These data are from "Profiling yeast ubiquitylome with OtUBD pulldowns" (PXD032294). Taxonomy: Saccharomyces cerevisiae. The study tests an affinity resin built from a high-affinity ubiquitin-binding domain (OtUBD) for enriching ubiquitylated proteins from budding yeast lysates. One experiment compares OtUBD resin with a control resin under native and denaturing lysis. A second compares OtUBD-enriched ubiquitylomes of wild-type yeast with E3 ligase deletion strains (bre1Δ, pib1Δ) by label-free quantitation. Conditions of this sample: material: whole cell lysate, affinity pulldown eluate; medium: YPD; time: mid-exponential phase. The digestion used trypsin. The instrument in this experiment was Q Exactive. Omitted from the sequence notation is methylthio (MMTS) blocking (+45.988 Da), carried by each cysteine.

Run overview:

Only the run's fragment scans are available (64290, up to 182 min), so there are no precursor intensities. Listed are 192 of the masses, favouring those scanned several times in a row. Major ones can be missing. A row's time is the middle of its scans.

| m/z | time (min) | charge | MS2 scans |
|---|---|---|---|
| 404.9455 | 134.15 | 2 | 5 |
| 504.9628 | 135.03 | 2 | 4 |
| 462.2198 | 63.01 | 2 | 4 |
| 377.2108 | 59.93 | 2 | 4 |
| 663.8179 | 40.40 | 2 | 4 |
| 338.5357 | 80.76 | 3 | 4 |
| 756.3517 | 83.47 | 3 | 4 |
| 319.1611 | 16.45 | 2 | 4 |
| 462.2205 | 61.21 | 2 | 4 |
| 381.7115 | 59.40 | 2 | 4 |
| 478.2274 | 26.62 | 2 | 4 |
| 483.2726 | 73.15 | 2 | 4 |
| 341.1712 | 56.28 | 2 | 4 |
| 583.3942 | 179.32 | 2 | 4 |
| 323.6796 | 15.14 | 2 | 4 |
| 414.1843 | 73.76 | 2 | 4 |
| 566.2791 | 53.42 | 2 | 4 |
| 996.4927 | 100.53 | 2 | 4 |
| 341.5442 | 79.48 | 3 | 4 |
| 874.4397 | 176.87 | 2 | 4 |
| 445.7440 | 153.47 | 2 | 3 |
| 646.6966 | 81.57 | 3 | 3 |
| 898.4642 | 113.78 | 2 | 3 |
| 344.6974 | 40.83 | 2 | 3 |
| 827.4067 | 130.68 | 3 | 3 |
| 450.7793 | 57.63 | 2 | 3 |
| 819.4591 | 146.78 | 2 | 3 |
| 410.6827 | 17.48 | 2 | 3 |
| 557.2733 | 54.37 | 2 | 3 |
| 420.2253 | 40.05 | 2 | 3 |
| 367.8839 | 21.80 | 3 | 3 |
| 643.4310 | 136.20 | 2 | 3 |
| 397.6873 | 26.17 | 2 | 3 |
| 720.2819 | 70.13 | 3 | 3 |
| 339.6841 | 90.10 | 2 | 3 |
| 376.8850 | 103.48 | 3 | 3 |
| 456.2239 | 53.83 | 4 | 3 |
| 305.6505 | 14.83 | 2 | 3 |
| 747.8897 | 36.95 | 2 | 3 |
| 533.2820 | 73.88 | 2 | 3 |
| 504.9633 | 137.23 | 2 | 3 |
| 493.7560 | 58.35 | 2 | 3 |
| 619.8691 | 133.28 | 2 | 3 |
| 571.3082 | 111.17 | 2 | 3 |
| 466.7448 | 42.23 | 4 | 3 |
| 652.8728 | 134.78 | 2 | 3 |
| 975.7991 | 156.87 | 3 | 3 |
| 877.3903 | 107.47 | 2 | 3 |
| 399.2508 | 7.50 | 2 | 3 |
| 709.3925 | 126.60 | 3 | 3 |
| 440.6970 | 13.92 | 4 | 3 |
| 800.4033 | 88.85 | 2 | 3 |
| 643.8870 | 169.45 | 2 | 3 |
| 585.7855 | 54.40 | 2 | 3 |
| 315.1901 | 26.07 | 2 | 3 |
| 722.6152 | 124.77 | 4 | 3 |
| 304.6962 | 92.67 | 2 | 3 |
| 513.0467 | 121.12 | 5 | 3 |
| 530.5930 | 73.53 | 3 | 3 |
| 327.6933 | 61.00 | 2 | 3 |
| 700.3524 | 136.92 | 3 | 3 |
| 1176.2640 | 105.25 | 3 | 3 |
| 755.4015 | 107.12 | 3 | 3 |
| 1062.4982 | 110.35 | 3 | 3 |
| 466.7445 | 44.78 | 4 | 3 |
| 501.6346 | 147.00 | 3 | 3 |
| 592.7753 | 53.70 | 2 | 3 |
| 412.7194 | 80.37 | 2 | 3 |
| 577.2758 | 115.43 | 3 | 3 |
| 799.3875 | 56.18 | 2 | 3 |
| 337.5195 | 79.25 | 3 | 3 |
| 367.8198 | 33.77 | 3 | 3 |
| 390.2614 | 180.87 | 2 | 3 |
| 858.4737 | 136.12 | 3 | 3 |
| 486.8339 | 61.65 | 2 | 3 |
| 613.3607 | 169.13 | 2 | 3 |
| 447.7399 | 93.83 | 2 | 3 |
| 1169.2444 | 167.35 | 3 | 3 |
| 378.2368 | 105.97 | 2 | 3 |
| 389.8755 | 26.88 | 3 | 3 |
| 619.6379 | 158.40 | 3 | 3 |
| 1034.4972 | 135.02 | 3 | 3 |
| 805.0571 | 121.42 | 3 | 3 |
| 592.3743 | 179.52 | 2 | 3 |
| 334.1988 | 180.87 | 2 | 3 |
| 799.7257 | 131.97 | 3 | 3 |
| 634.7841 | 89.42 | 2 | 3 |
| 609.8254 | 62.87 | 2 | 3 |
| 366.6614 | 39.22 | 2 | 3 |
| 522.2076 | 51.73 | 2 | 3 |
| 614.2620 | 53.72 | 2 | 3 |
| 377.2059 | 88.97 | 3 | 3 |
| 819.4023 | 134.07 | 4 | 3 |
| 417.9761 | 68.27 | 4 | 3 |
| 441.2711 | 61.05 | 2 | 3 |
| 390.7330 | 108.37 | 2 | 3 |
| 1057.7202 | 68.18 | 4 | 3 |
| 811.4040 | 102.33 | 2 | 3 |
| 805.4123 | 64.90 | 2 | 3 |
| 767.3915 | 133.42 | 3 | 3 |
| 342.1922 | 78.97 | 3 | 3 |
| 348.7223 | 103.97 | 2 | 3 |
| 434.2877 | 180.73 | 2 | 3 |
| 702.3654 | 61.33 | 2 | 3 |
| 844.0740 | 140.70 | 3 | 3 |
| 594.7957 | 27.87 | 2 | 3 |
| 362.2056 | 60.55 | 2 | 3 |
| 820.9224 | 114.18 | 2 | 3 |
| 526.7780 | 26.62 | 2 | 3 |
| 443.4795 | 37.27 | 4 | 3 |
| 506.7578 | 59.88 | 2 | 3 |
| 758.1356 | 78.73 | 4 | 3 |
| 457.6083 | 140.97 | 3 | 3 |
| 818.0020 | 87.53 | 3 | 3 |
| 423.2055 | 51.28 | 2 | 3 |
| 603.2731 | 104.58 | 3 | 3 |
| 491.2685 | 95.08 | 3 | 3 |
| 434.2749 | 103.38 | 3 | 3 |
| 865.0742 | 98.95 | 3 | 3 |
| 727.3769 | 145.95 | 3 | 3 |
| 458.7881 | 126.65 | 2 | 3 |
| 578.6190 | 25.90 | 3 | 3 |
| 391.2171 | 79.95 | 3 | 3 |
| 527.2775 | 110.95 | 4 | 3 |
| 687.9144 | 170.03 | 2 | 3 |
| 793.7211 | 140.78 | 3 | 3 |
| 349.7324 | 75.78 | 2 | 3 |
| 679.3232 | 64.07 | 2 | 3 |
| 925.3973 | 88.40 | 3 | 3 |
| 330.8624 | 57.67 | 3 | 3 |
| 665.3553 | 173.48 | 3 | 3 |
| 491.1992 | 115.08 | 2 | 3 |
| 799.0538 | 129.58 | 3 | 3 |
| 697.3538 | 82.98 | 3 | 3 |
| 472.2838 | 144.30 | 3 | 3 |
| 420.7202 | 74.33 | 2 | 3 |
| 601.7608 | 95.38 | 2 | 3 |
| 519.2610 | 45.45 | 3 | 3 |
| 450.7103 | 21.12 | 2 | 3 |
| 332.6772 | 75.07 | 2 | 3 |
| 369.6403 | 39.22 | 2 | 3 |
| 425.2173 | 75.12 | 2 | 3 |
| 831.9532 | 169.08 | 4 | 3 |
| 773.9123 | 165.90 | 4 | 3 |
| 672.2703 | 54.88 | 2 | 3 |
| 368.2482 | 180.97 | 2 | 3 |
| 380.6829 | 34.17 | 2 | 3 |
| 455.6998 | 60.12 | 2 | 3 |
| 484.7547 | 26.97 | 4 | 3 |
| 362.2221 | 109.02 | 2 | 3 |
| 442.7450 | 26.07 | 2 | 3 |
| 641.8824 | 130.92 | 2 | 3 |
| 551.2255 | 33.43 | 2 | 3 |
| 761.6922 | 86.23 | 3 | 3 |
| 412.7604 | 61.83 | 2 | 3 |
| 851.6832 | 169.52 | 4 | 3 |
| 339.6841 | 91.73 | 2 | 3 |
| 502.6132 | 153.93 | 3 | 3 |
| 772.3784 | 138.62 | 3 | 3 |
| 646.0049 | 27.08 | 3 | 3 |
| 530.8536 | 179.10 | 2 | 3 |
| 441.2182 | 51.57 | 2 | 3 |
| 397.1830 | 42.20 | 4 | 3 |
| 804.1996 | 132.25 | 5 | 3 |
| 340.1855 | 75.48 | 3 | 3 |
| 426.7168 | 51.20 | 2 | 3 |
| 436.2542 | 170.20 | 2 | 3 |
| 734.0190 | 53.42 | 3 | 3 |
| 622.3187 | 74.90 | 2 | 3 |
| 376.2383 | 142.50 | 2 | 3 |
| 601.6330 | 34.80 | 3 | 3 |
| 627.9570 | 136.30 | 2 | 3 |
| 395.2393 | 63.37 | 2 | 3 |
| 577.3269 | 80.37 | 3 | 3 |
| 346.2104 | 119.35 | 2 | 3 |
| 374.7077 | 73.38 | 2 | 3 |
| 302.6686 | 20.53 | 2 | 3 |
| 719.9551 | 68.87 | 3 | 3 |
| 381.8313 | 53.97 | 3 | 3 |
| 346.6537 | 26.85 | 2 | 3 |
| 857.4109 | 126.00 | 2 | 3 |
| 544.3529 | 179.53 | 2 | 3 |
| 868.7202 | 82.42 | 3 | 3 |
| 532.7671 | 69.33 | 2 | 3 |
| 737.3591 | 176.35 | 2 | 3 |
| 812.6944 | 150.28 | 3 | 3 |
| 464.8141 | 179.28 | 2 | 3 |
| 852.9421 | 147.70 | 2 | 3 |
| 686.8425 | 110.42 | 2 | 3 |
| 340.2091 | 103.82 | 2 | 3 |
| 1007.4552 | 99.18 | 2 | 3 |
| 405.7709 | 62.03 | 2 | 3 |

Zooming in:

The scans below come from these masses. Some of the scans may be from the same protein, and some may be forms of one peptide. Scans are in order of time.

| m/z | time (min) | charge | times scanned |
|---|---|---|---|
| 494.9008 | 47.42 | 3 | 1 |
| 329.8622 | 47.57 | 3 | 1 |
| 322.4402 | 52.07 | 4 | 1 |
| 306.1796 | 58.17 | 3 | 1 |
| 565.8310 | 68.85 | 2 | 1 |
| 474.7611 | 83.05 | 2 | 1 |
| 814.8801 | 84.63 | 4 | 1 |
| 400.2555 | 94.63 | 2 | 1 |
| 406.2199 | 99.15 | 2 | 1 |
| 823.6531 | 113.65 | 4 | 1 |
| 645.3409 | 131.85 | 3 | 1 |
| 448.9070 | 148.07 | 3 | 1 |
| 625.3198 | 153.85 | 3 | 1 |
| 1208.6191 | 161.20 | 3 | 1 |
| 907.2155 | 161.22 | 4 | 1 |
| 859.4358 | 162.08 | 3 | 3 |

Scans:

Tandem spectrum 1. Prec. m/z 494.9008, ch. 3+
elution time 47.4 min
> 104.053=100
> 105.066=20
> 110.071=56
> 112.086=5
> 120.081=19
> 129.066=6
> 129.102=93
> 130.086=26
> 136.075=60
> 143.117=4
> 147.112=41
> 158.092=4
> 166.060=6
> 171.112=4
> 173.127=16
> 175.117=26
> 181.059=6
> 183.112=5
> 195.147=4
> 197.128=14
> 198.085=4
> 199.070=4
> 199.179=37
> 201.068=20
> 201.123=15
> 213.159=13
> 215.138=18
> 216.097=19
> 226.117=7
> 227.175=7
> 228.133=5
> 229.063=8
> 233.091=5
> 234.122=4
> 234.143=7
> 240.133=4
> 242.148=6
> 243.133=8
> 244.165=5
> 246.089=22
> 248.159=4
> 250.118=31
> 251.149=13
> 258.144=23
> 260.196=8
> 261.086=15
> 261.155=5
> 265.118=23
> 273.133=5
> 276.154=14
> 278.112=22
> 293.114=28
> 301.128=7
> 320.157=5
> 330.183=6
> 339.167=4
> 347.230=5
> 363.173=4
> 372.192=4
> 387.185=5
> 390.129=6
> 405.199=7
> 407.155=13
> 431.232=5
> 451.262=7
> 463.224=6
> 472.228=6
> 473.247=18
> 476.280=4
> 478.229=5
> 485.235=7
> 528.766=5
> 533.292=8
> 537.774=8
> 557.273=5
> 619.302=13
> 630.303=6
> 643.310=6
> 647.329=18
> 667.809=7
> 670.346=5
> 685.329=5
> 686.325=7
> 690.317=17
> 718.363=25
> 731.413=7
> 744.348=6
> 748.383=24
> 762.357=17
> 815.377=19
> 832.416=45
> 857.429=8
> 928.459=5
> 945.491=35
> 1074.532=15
Possible sequences: {"MNYELNANKEEK": 0.99}
Marked peaks:
104.053	immonium M
129.102	y1-H2O
130.086	y1-NH3
136.075	immonium Y
147.112	y1
229.063	b2-NH3
246.089	b2
258.144	y2-H2O
276.154	y2
387.185	y3-H2O
405.199	y3
407.155	internal NYE
473.247	y8 2+
528.766	y9-H2O 2+
533.292	y4
537.774	y9 2+
619.302	y10 2+
630.303	y5-NH3
647.329	y5
667.809	y11-NH3 2+
718.363	y6
815.377	y7-NH3
832.416	y7
928.459	y8-NH3
945.491	y8
1074.532	y9

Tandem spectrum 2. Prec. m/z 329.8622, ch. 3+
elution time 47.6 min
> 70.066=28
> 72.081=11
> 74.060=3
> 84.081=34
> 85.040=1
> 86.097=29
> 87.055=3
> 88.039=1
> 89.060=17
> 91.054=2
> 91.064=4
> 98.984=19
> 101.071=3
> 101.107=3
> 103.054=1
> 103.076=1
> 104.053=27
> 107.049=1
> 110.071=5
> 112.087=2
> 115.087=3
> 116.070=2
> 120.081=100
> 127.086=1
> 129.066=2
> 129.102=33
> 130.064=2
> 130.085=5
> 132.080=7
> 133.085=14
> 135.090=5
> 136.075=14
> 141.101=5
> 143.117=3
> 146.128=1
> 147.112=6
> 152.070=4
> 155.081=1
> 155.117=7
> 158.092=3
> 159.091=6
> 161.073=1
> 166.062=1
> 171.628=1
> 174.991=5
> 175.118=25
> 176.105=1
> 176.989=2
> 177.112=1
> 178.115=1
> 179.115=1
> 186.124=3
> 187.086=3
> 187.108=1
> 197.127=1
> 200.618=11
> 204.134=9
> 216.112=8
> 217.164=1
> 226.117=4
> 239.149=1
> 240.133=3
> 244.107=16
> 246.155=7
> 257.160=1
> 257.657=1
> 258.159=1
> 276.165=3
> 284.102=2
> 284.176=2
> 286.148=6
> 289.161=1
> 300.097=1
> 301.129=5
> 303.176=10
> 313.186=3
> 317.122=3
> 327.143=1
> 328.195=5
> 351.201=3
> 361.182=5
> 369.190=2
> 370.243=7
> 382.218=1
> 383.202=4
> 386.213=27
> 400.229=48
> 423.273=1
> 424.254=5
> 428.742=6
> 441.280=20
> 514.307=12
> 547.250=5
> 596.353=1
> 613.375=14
Possible sequences: {"KQIAFPQR": 0.99}
Marked peaks:
70.066	immonium P
84.081	immonium K-NH3
86.097	immonium L/I
101.071	immonium Q
101.107	a1
112.087	immonium R-NH3
120.081	b2-H2O 2+
158.092	y1-NH3
175.118	y1
177.112	b3-NH3 2+
200.618	y3 2+
226.117	internal PQ
239.149	b2-H2O
240.133	b2-NH3
257.160	b2
286.148	y2-NH3
303.176	y2
313.186	internal QIA
370.243	b3
382.218	y3-H2O
383.202	y3-NH3
400.229	y3
423.273	b4-H2O
424.254	b4-NH3
441.280	b4

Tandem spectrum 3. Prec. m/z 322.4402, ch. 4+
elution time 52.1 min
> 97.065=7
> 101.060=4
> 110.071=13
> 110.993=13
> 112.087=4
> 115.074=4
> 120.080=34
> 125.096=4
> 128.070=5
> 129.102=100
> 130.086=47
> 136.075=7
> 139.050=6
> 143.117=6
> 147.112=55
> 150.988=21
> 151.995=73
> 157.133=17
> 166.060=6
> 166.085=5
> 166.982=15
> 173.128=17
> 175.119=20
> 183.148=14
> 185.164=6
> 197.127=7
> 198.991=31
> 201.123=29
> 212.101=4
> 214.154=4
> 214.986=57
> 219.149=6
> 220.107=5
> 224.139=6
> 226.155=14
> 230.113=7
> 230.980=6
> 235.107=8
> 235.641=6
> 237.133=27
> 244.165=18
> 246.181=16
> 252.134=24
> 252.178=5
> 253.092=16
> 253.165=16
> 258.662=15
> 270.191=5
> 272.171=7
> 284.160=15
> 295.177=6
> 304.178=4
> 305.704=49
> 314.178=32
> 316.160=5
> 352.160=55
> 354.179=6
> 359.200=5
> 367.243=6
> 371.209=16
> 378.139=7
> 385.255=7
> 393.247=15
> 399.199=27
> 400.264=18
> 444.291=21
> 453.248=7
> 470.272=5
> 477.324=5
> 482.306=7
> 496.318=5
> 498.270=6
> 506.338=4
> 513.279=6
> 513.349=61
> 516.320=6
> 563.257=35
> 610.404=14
Possible sequences: {"VHDPNIPLRPK selected as M+1": 0.99}
Marked peaks:
110.071	immonium H
112.087	immonium R-NH3
129.102	y1-H2O
130.086	y1-NH3
147.112	y1
226.155	y2-H2O
237.133	b2
244.165	y2
305.704	y5 2+
352.160	b3
367.243	internal PLR
400.264	y3
496.318	y4-NH3
513.279	b9-NH3 2+
513.349	y4
563.257	b5
610.404	y5

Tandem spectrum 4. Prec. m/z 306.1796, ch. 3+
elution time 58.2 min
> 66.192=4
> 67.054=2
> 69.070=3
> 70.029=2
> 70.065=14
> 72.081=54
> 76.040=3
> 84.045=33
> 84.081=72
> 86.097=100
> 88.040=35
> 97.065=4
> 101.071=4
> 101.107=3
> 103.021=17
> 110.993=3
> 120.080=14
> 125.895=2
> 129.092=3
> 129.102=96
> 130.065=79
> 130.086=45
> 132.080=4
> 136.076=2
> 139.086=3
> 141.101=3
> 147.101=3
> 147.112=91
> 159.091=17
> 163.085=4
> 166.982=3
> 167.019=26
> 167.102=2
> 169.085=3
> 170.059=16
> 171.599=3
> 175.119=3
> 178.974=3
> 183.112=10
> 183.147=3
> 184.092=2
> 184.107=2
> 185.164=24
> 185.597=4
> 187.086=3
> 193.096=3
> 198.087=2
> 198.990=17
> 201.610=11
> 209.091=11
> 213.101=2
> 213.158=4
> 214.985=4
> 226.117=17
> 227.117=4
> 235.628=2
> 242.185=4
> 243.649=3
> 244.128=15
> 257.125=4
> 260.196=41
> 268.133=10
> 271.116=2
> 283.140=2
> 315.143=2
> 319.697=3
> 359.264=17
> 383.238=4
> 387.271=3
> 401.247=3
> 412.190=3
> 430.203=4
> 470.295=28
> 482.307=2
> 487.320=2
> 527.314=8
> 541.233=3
Possible sequences: {"DKWQVIK": 0.99}
Marked peaks:
72.081	immonium V
84.045	immonium Q-NH3
84.081	immonium K-NH3
86.097	immonium L/I
88.040	a1
101.071	immonium Q
101.107	immonium K
129.102	y1-H2O
130.086	y1-NH3
147.112	y1
159.091	immonium W
185.164	internal VI-CO
213.158	internal VI
226.117	b2-H2O
242.185	y2-H2O
244.128	b2
260.196	y2
315.143	internal WQ
359.264	y3
401.247	y6 2+
430.203	b3
470.295	y4-NH3
487.320	y4
541.233	b4-NH3

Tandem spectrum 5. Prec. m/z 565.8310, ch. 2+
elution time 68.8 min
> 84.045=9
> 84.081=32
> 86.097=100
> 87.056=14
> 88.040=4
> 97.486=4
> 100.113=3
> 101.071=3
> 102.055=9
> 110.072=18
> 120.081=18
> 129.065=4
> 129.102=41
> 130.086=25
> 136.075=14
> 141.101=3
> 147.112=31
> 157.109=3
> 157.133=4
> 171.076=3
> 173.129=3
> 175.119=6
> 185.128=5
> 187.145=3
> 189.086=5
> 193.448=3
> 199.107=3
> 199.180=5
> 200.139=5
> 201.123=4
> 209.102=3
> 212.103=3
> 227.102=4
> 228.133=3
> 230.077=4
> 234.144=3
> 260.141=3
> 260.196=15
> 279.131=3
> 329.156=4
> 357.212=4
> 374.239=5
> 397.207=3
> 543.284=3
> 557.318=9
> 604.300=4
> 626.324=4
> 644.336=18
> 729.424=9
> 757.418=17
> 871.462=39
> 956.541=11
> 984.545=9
Possible sequences: {"RGDLTTLNLK": 0.99}
Marked peaks:
84.081	immonium K-NH3
86.097	immonium L/I
87.056	immonium N
88.040	immonium D
129.102	y1-H2O
130.086	y1-NH3
147.112	y1
200.139	internal LN-CO
228.133	internal LN
260.196	y2
329.156	b3
357.212	y3-NH3
374.239	y3
543.284	b5
557.318	parent-NH3 2+
626.324	b6-H2O
644.336	b6
729.424	a7
757.418	b7
871.462	b8
956.541	y9-H2O
984.545	b9

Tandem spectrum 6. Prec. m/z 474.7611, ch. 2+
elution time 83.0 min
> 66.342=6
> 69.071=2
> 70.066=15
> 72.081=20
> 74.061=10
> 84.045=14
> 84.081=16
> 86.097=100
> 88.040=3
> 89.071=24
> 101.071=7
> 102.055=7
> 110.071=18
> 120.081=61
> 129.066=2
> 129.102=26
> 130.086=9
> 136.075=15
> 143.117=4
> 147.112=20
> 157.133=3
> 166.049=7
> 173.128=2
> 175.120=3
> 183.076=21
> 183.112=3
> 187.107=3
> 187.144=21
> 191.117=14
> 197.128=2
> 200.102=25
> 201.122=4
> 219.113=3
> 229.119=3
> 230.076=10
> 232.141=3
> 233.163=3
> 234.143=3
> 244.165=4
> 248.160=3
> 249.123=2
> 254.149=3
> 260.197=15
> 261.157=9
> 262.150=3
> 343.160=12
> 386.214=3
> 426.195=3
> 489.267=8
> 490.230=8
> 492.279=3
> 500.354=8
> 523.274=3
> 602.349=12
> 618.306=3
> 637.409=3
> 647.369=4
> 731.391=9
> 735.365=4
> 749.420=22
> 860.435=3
Possible sequences: {"AQFLNDLK": 0.99}
Marked peaks:
84.045	immonium Q-NH3
84.081	immonium K-NH3
86.097	immonium L/I
88.040	immonium D
101.071	immonium Q
120.081	immonium F
129.102	y1-H2O
130.086	y1-NH3
147.112	y1
183.076	b2-NH3
200.102	b2
201.122	internal DL-CO
229.119	internal DL
230.076	internal ND
260.197	y2
343.160	internal LND
489.267	y4
490.230	internal FLND
602.349	y5
749.420	y6

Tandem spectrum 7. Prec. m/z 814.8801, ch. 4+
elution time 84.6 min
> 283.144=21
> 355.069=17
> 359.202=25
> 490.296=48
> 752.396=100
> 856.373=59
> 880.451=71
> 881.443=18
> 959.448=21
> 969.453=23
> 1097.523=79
Possible sequences: {"LGSPDRDDIQQNSEYKDYNHQFDITTR selected as M+1": 0.55}
Marked peaks:
359.202	y3-H2O
490.296	y4
752.396	y6
856.373	b8
880.451	y7
969.453	b9
1097.523	b10

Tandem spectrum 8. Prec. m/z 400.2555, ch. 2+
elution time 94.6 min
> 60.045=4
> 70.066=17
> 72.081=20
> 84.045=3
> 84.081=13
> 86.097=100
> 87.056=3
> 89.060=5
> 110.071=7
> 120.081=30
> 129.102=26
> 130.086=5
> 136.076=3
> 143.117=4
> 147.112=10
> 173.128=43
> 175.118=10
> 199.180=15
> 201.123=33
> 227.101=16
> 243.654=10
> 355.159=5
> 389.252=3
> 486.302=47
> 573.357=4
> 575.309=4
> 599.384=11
Possible sequences: {"SLLPTIR": 0.85}
Marked peaks:
60.045	a1
70.066	immonium P
86.097	immonium L/I
173.128	a2
175.118	y1
201.123	b2
243.654	y4 2+
389.252	y3
486.302	y4
599.384	y5

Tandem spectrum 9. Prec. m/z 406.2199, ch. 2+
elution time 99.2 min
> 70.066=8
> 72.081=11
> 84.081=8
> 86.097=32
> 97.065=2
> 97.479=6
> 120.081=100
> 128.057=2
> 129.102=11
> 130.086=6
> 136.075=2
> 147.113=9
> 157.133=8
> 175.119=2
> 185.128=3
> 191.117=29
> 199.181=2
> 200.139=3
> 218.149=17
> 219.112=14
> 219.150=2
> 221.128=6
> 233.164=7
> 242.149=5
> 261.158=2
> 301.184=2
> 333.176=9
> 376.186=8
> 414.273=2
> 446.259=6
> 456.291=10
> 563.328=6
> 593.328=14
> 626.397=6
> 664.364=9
Possible sequences: {"FAFLDAK": 0.99}
Marked peaks:
84.081	immonium K-NH3
86.097	immonium L/I
120.081	immonium F
129.102	y1-H2O
130.086	y1-NH3
147.113	y1
191.117	a2
200.139	y2-H2O
218.149	y2
219.112	b2
219.150	y2 M+1
233.164	internal FL-CO
261.158	internal FL
333.176	y3
376.186	internal FLD
446.259	y4
593.328	y5
664.364	y6

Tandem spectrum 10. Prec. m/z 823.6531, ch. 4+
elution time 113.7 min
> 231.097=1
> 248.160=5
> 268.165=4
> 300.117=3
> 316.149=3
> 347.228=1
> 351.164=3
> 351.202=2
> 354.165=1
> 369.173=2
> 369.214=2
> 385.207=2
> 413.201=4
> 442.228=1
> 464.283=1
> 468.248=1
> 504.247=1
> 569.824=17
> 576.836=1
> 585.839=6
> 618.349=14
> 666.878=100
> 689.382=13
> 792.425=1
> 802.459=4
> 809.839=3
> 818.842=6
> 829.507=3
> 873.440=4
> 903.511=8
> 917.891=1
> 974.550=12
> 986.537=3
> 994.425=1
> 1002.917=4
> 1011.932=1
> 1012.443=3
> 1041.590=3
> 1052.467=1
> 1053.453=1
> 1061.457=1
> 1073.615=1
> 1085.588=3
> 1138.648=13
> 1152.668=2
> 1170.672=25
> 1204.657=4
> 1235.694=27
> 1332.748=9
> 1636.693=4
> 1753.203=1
Possible sequences: {"KKGSGEDDEEETETTPTSTVPVATIAQETLK": 0.90}
Marked peaks:
268.165	internal PVA
369.214	internal PVAT
385.207	internal STVP
442.228	internal IAQE
576.836	y11-H2O 2+
585.839	y11 2+
618.349	y5
689.382	y6
802.459	y7
809.839	b15-H2O 2+
818.842	b15 2+
903.511	y8
917.891	b17 2+
974.550	y9
1002.917	b19-H2O 2+
1011.932	b19 2+
1012.443	b19 2+ M+1
1052.467	b20-H2O 2+
1061.457	b20 2+
1073.615	y10
1152.668	y11-H2O
1170.672	y11
1636.693	b15

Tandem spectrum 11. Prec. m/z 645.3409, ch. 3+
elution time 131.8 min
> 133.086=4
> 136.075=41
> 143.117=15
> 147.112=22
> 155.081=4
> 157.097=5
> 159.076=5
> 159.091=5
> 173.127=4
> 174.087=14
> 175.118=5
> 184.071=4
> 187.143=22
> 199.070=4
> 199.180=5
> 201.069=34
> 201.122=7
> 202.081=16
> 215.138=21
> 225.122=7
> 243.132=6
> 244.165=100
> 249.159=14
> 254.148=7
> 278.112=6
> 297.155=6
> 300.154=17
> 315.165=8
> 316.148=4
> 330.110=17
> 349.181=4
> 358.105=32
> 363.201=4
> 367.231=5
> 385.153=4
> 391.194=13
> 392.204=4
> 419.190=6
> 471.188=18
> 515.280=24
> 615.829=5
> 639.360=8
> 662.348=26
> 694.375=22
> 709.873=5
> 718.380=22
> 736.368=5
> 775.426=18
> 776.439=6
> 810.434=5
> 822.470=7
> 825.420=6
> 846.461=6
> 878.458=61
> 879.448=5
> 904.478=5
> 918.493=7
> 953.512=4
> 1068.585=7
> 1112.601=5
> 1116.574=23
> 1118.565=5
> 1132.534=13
Possible sequences: {"NSIIYNLYMKPLSYSK": 0.90}
Marked peaks:
136.075	immonium Y
147.112	y1
174.087	a2
184.071	b2-H2O
202.081	b2
297.155	b3-H2O
315.165	b3
391.194	internal IYN
694.375	y6
810.434	y13 2+
822.470	y7
953.512	y8
1116.574	y9

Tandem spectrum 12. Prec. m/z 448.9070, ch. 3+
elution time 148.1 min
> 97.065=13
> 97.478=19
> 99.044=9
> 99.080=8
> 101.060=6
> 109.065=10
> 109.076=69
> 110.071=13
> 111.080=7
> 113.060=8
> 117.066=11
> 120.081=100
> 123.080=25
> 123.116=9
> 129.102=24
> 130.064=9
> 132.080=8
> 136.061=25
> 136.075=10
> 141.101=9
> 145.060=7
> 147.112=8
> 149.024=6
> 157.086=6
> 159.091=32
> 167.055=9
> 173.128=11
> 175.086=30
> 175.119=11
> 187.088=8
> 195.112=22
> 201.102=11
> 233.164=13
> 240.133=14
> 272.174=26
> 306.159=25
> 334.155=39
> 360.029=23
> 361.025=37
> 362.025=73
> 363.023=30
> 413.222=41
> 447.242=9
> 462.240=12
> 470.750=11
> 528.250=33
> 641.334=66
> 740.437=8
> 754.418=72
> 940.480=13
Possible sequences: {"GSLFWLLDHTR": 0.99}
Marked peaks:
110.071	immonium H
117.066	a2
120.081	immonium F
145.060	b2
159.091	immonium W
175.119	y1
240.133	b3-H2O
413.222	y3
462.240	y7-NH3 2+
470.750	y7 2+
528.250	y4
641.334	y5
754.418	y6

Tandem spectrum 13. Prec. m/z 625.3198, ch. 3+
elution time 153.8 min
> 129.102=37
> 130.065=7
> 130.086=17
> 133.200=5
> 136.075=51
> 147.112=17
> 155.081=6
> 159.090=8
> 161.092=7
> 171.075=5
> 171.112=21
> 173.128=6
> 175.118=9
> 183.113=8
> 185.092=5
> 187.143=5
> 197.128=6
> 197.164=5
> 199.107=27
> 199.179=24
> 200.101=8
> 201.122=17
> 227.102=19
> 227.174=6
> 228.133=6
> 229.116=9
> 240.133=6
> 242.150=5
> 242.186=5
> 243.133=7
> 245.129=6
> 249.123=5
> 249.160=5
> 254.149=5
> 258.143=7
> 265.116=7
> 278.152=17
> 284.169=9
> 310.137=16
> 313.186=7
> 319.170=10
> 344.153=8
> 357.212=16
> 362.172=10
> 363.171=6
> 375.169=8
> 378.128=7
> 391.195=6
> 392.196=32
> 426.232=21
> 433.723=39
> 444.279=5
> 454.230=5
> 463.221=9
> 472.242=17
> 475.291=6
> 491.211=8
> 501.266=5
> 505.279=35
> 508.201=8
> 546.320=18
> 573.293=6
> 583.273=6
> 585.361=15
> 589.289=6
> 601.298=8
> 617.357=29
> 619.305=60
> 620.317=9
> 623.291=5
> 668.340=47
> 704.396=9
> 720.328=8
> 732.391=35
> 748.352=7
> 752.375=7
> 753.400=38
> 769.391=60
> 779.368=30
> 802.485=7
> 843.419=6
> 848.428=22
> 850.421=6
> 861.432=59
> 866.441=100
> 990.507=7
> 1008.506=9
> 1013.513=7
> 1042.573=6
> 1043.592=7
Possible sequences: {"KLDDFIEFPTYLNMK": 0.99}
Marked peaks:
129.102	y1-H2O
130.086	y1-NH3
136.075	immonium Y
147.112	y1
171.112	internal PT-CO
199.107	internal PT
201.122	internal LD-CO
228.133	internal LN
229.116	internal LD
242.186	b2
243.133	internal IE
245.129	internal FP
265.116	internal TY
278.152	y2
357.212	b3
362.172	internal PTY
375.169	y3-NH3
378.128	internal DDF
391.195	internal YLN
392.196	y3
433.723	y7 2+
454.230	b4-H2O
472.242	b4
491.211	internal LDDF
505.279	y4
601.298	b5-H2O
619.305	b5
668.340	y5
704.396	a6
732.391	b6
769.391	y6
843.419	b7-H2O
848.428	y7-H2O
861.432	b7
866.441	y7
1008.506	b8
1013.513	y8

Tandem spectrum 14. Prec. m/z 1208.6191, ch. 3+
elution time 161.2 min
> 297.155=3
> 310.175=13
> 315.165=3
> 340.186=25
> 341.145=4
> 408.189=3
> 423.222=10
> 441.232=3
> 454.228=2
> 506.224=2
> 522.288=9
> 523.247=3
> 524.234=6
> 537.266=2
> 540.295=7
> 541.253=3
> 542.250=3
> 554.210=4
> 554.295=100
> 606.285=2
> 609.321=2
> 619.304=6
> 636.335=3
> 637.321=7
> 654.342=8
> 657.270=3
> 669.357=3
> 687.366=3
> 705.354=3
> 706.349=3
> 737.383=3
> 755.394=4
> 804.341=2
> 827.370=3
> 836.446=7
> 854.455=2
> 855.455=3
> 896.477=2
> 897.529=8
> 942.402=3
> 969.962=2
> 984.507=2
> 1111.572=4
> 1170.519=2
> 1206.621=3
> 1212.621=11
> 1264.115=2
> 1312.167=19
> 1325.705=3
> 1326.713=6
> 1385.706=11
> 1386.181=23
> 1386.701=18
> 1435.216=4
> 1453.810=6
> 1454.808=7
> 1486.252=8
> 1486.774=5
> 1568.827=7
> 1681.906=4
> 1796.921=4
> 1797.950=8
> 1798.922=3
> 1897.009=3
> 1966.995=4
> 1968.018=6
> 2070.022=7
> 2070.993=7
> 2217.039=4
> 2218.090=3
Possible sequences: {"LSNPELTVFPDSLEDAVDIDKITSQQTIPFYK": 0.99}
Marked peaks:
297.155	b3-H2O
310.175	y2
315.165	b3
340.186	internal PEL
341.145	internal NPE
408.189	internal PFY
441.232	internal PELT
454.228	internal NPEL
523.247	b5-H2O
524.234	b5-NH3
537.266	y4-NH3
541.253	b5
554.295	y4
636.335	b6-H2O
637.321	b6-NH3
654.342	b6
657.270	internal PDSLED
687.366	internal PELTVF
737.383	b7-H2O
755.394	b7
836.446	b8-H2O
854.455	b8
896.477	y7
984.507	b9-NH3
1111.572	y9
1206.621	b22 2+
1212.621	y10
1312.167	y23 2+
1325.705	y11
1385.706	y24 2+
1435.216	y25 2+
1453.810	y12
1454.808	y12 M+1
1568.827	y13
1681.906	y14
1796.921	y15

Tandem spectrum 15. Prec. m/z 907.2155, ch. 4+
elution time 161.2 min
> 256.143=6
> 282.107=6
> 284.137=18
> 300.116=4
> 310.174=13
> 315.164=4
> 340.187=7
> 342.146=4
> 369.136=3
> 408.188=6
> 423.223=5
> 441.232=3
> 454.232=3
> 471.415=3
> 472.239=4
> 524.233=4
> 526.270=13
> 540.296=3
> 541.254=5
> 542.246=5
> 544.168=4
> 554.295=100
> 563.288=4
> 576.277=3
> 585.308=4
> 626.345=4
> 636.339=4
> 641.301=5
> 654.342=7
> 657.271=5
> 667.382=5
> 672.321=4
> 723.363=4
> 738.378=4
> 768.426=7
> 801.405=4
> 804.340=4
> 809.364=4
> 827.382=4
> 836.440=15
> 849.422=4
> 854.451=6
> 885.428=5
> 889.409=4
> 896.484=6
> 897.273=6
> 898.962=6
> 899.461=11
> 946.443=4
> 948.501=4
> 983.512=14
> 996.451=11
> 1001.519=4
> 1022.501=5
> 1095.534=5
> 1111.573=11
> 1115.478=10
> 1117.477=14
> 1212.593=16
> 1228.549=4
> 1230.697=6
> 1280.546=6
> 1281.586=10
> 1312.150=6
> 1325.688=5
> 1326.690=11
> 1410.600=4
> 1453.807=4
Possible sequences: {"LSNPELTVFPDSLEDAVDIDKITSQQTIPFYK selected as M+2": 0.90}
Marked peaks:
282.107	internal PDS-H2O
300.116	internal PDS
310.174	y2
315.164	b3
340.187	internal PEL
408.188	internal PFY
441.232	internal PELT
472.239	internal DIDK
524.233	b5-NH3
540.296	internal PELTV
541.254	b5
554.295	y4
626.345	a6
636.339	b6-H2O
654.342	b6
657.271	internal PDSLED
667.382	y5
738.378	b7-NH3
768.426	y6
836.440	b8-H2O
854.451	b8
896.484	y7
898.962	y15 2+
899.461	y15 2+ M+1
948.501	y16 2+
983.512	b9-H2O
1001.519	b9
1111.573	y9
1212.593	y10
1312.150	y23 2+
1325.688	y11
1326.690	y11 M+1
1453.807	y12

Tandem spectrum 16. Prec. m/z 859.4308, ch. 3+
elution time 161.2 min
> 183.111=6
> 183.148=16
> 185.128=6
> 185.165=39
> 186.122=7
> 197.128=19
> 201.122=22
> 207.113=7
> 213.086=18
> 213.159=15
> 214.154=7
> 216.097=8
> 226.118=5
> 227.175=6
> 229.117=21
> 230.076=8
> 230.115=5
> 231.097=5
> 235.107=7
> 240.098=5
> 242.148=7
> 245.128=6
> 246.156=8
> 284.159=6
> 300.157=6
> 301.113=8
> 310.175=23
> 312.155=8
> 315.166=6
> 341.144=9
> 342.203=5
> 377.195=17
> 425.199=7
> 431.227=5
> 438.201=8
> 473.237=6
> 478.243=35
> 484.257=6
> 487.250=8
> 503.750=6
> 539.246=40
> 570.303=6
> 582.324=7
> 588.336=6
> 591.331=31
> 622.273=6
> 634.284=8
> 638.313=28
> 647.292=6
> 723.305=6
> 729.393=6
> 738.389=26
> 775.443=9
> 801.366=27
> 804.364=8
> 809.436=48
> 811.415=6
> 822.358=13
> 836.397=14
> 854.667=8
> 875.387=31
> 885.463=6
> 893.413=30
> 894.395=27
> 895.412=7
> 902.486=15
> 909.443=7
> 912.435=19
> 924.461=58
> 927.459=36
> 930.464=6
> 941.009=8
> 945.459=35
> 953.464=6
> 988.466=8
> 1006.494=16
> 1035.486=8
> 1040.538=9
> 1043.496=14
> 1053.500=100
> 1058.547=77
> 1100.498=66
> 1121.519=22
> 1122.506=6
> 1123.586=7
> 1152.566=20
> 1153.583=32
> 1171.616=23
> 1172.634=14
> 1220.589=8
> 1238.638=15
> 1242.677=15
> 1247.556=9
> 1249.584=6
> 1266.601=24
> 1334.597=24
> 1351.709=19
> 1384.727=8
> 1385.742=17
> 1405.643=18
Possible sequences: {"KPNELFESLIASFGNQYVNDYK": 0.99}
Marked peaks:
226.118	b4-H2O 2+
310.175	y2
341.144	internal PNE
425.199	y3
473.237	b8 2+
539.246	y4
582.324	b5
638.313	y5
729.393	b6
801.366	y6
924.461	y16 2+
927.459	b8-H2O
945.459	b8
1040.538	b9-H2O
1043.496	y8
1058.547	b9
1100.498	y9
1171.616	b10
1242.677	b11
1247.556	y10
1334.597	y11
1405.643	y12

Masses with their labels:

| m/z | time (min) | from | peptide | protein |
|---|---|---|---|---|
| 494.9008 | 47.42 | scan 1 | MNYELNANKEEK | YGR026W |
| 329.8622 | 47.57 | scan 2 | KQIAFPQR | RPL35A |
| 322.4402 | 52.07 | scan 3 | VHDPNIPLRPK selected as M+1 | UBR1 |
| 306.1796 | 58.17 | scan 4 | DKWQVIK | YGR026W |
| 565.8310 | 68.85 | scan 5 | RGDLTTLNLK | UBR1 |
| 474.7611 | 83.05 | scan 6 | AQFLNDLK | UBR1 |
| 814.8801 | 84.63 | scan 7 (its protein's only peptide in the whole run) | LGSPDRDDIQQNSEYKDYNHQFDITTR selected as M+1 (uncertain) | ELP4, if the peptide is right (rests on one peptide) |
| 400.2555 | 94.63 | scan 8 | SLLPTIR | UBR1 |
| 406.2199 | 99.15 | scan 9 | FAFLDAK | GUT2 |
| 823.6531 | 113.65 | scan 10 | KKGSGEDDEEETETTPTSTVPVATIAQETLK | CAF20 |
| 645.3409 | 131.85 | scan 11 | NSIIYNLYMKPLSYSK | UBR1 |
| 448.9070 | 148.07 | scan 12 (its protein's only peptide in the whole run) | GSLFWLLDHTR | MSH3 (rests on one peptide) |
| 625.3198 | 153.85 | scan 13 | KLDDFIEFPTYLNMK | UBP8 |
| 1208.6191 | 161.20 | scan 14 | LSNPELTVFPDSLEDAVDIDKITSQQTIPFYK | UBR1 |
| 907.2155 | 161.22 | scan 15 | LSNPELTVFPDSLEDAVDIDKITSQQTIPFYK selected as M+2 | UBR1 |
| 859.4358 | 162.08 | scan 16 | KPNELFESLIASFGNQYVNDYK | UBR1 |

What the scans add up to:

- Scans 1 and 4: 2 peptides of Uncharacterized membrane protein YGR026W (YGR026W, P53217). These scans cover residues 161-172 and 251-257 of its 278 residues.
- Scans 3, 5, 6, 8, 11, 14, 15 and 16: 7 peptides of E3 ubiquitin-protein ligase UBR1 (UBR1, P19812). These scans cover residues 75-106, 269-276, 643-653, 920-935, 1129-1150, 1575-1581 and 1773-1782 of its 1950 residues.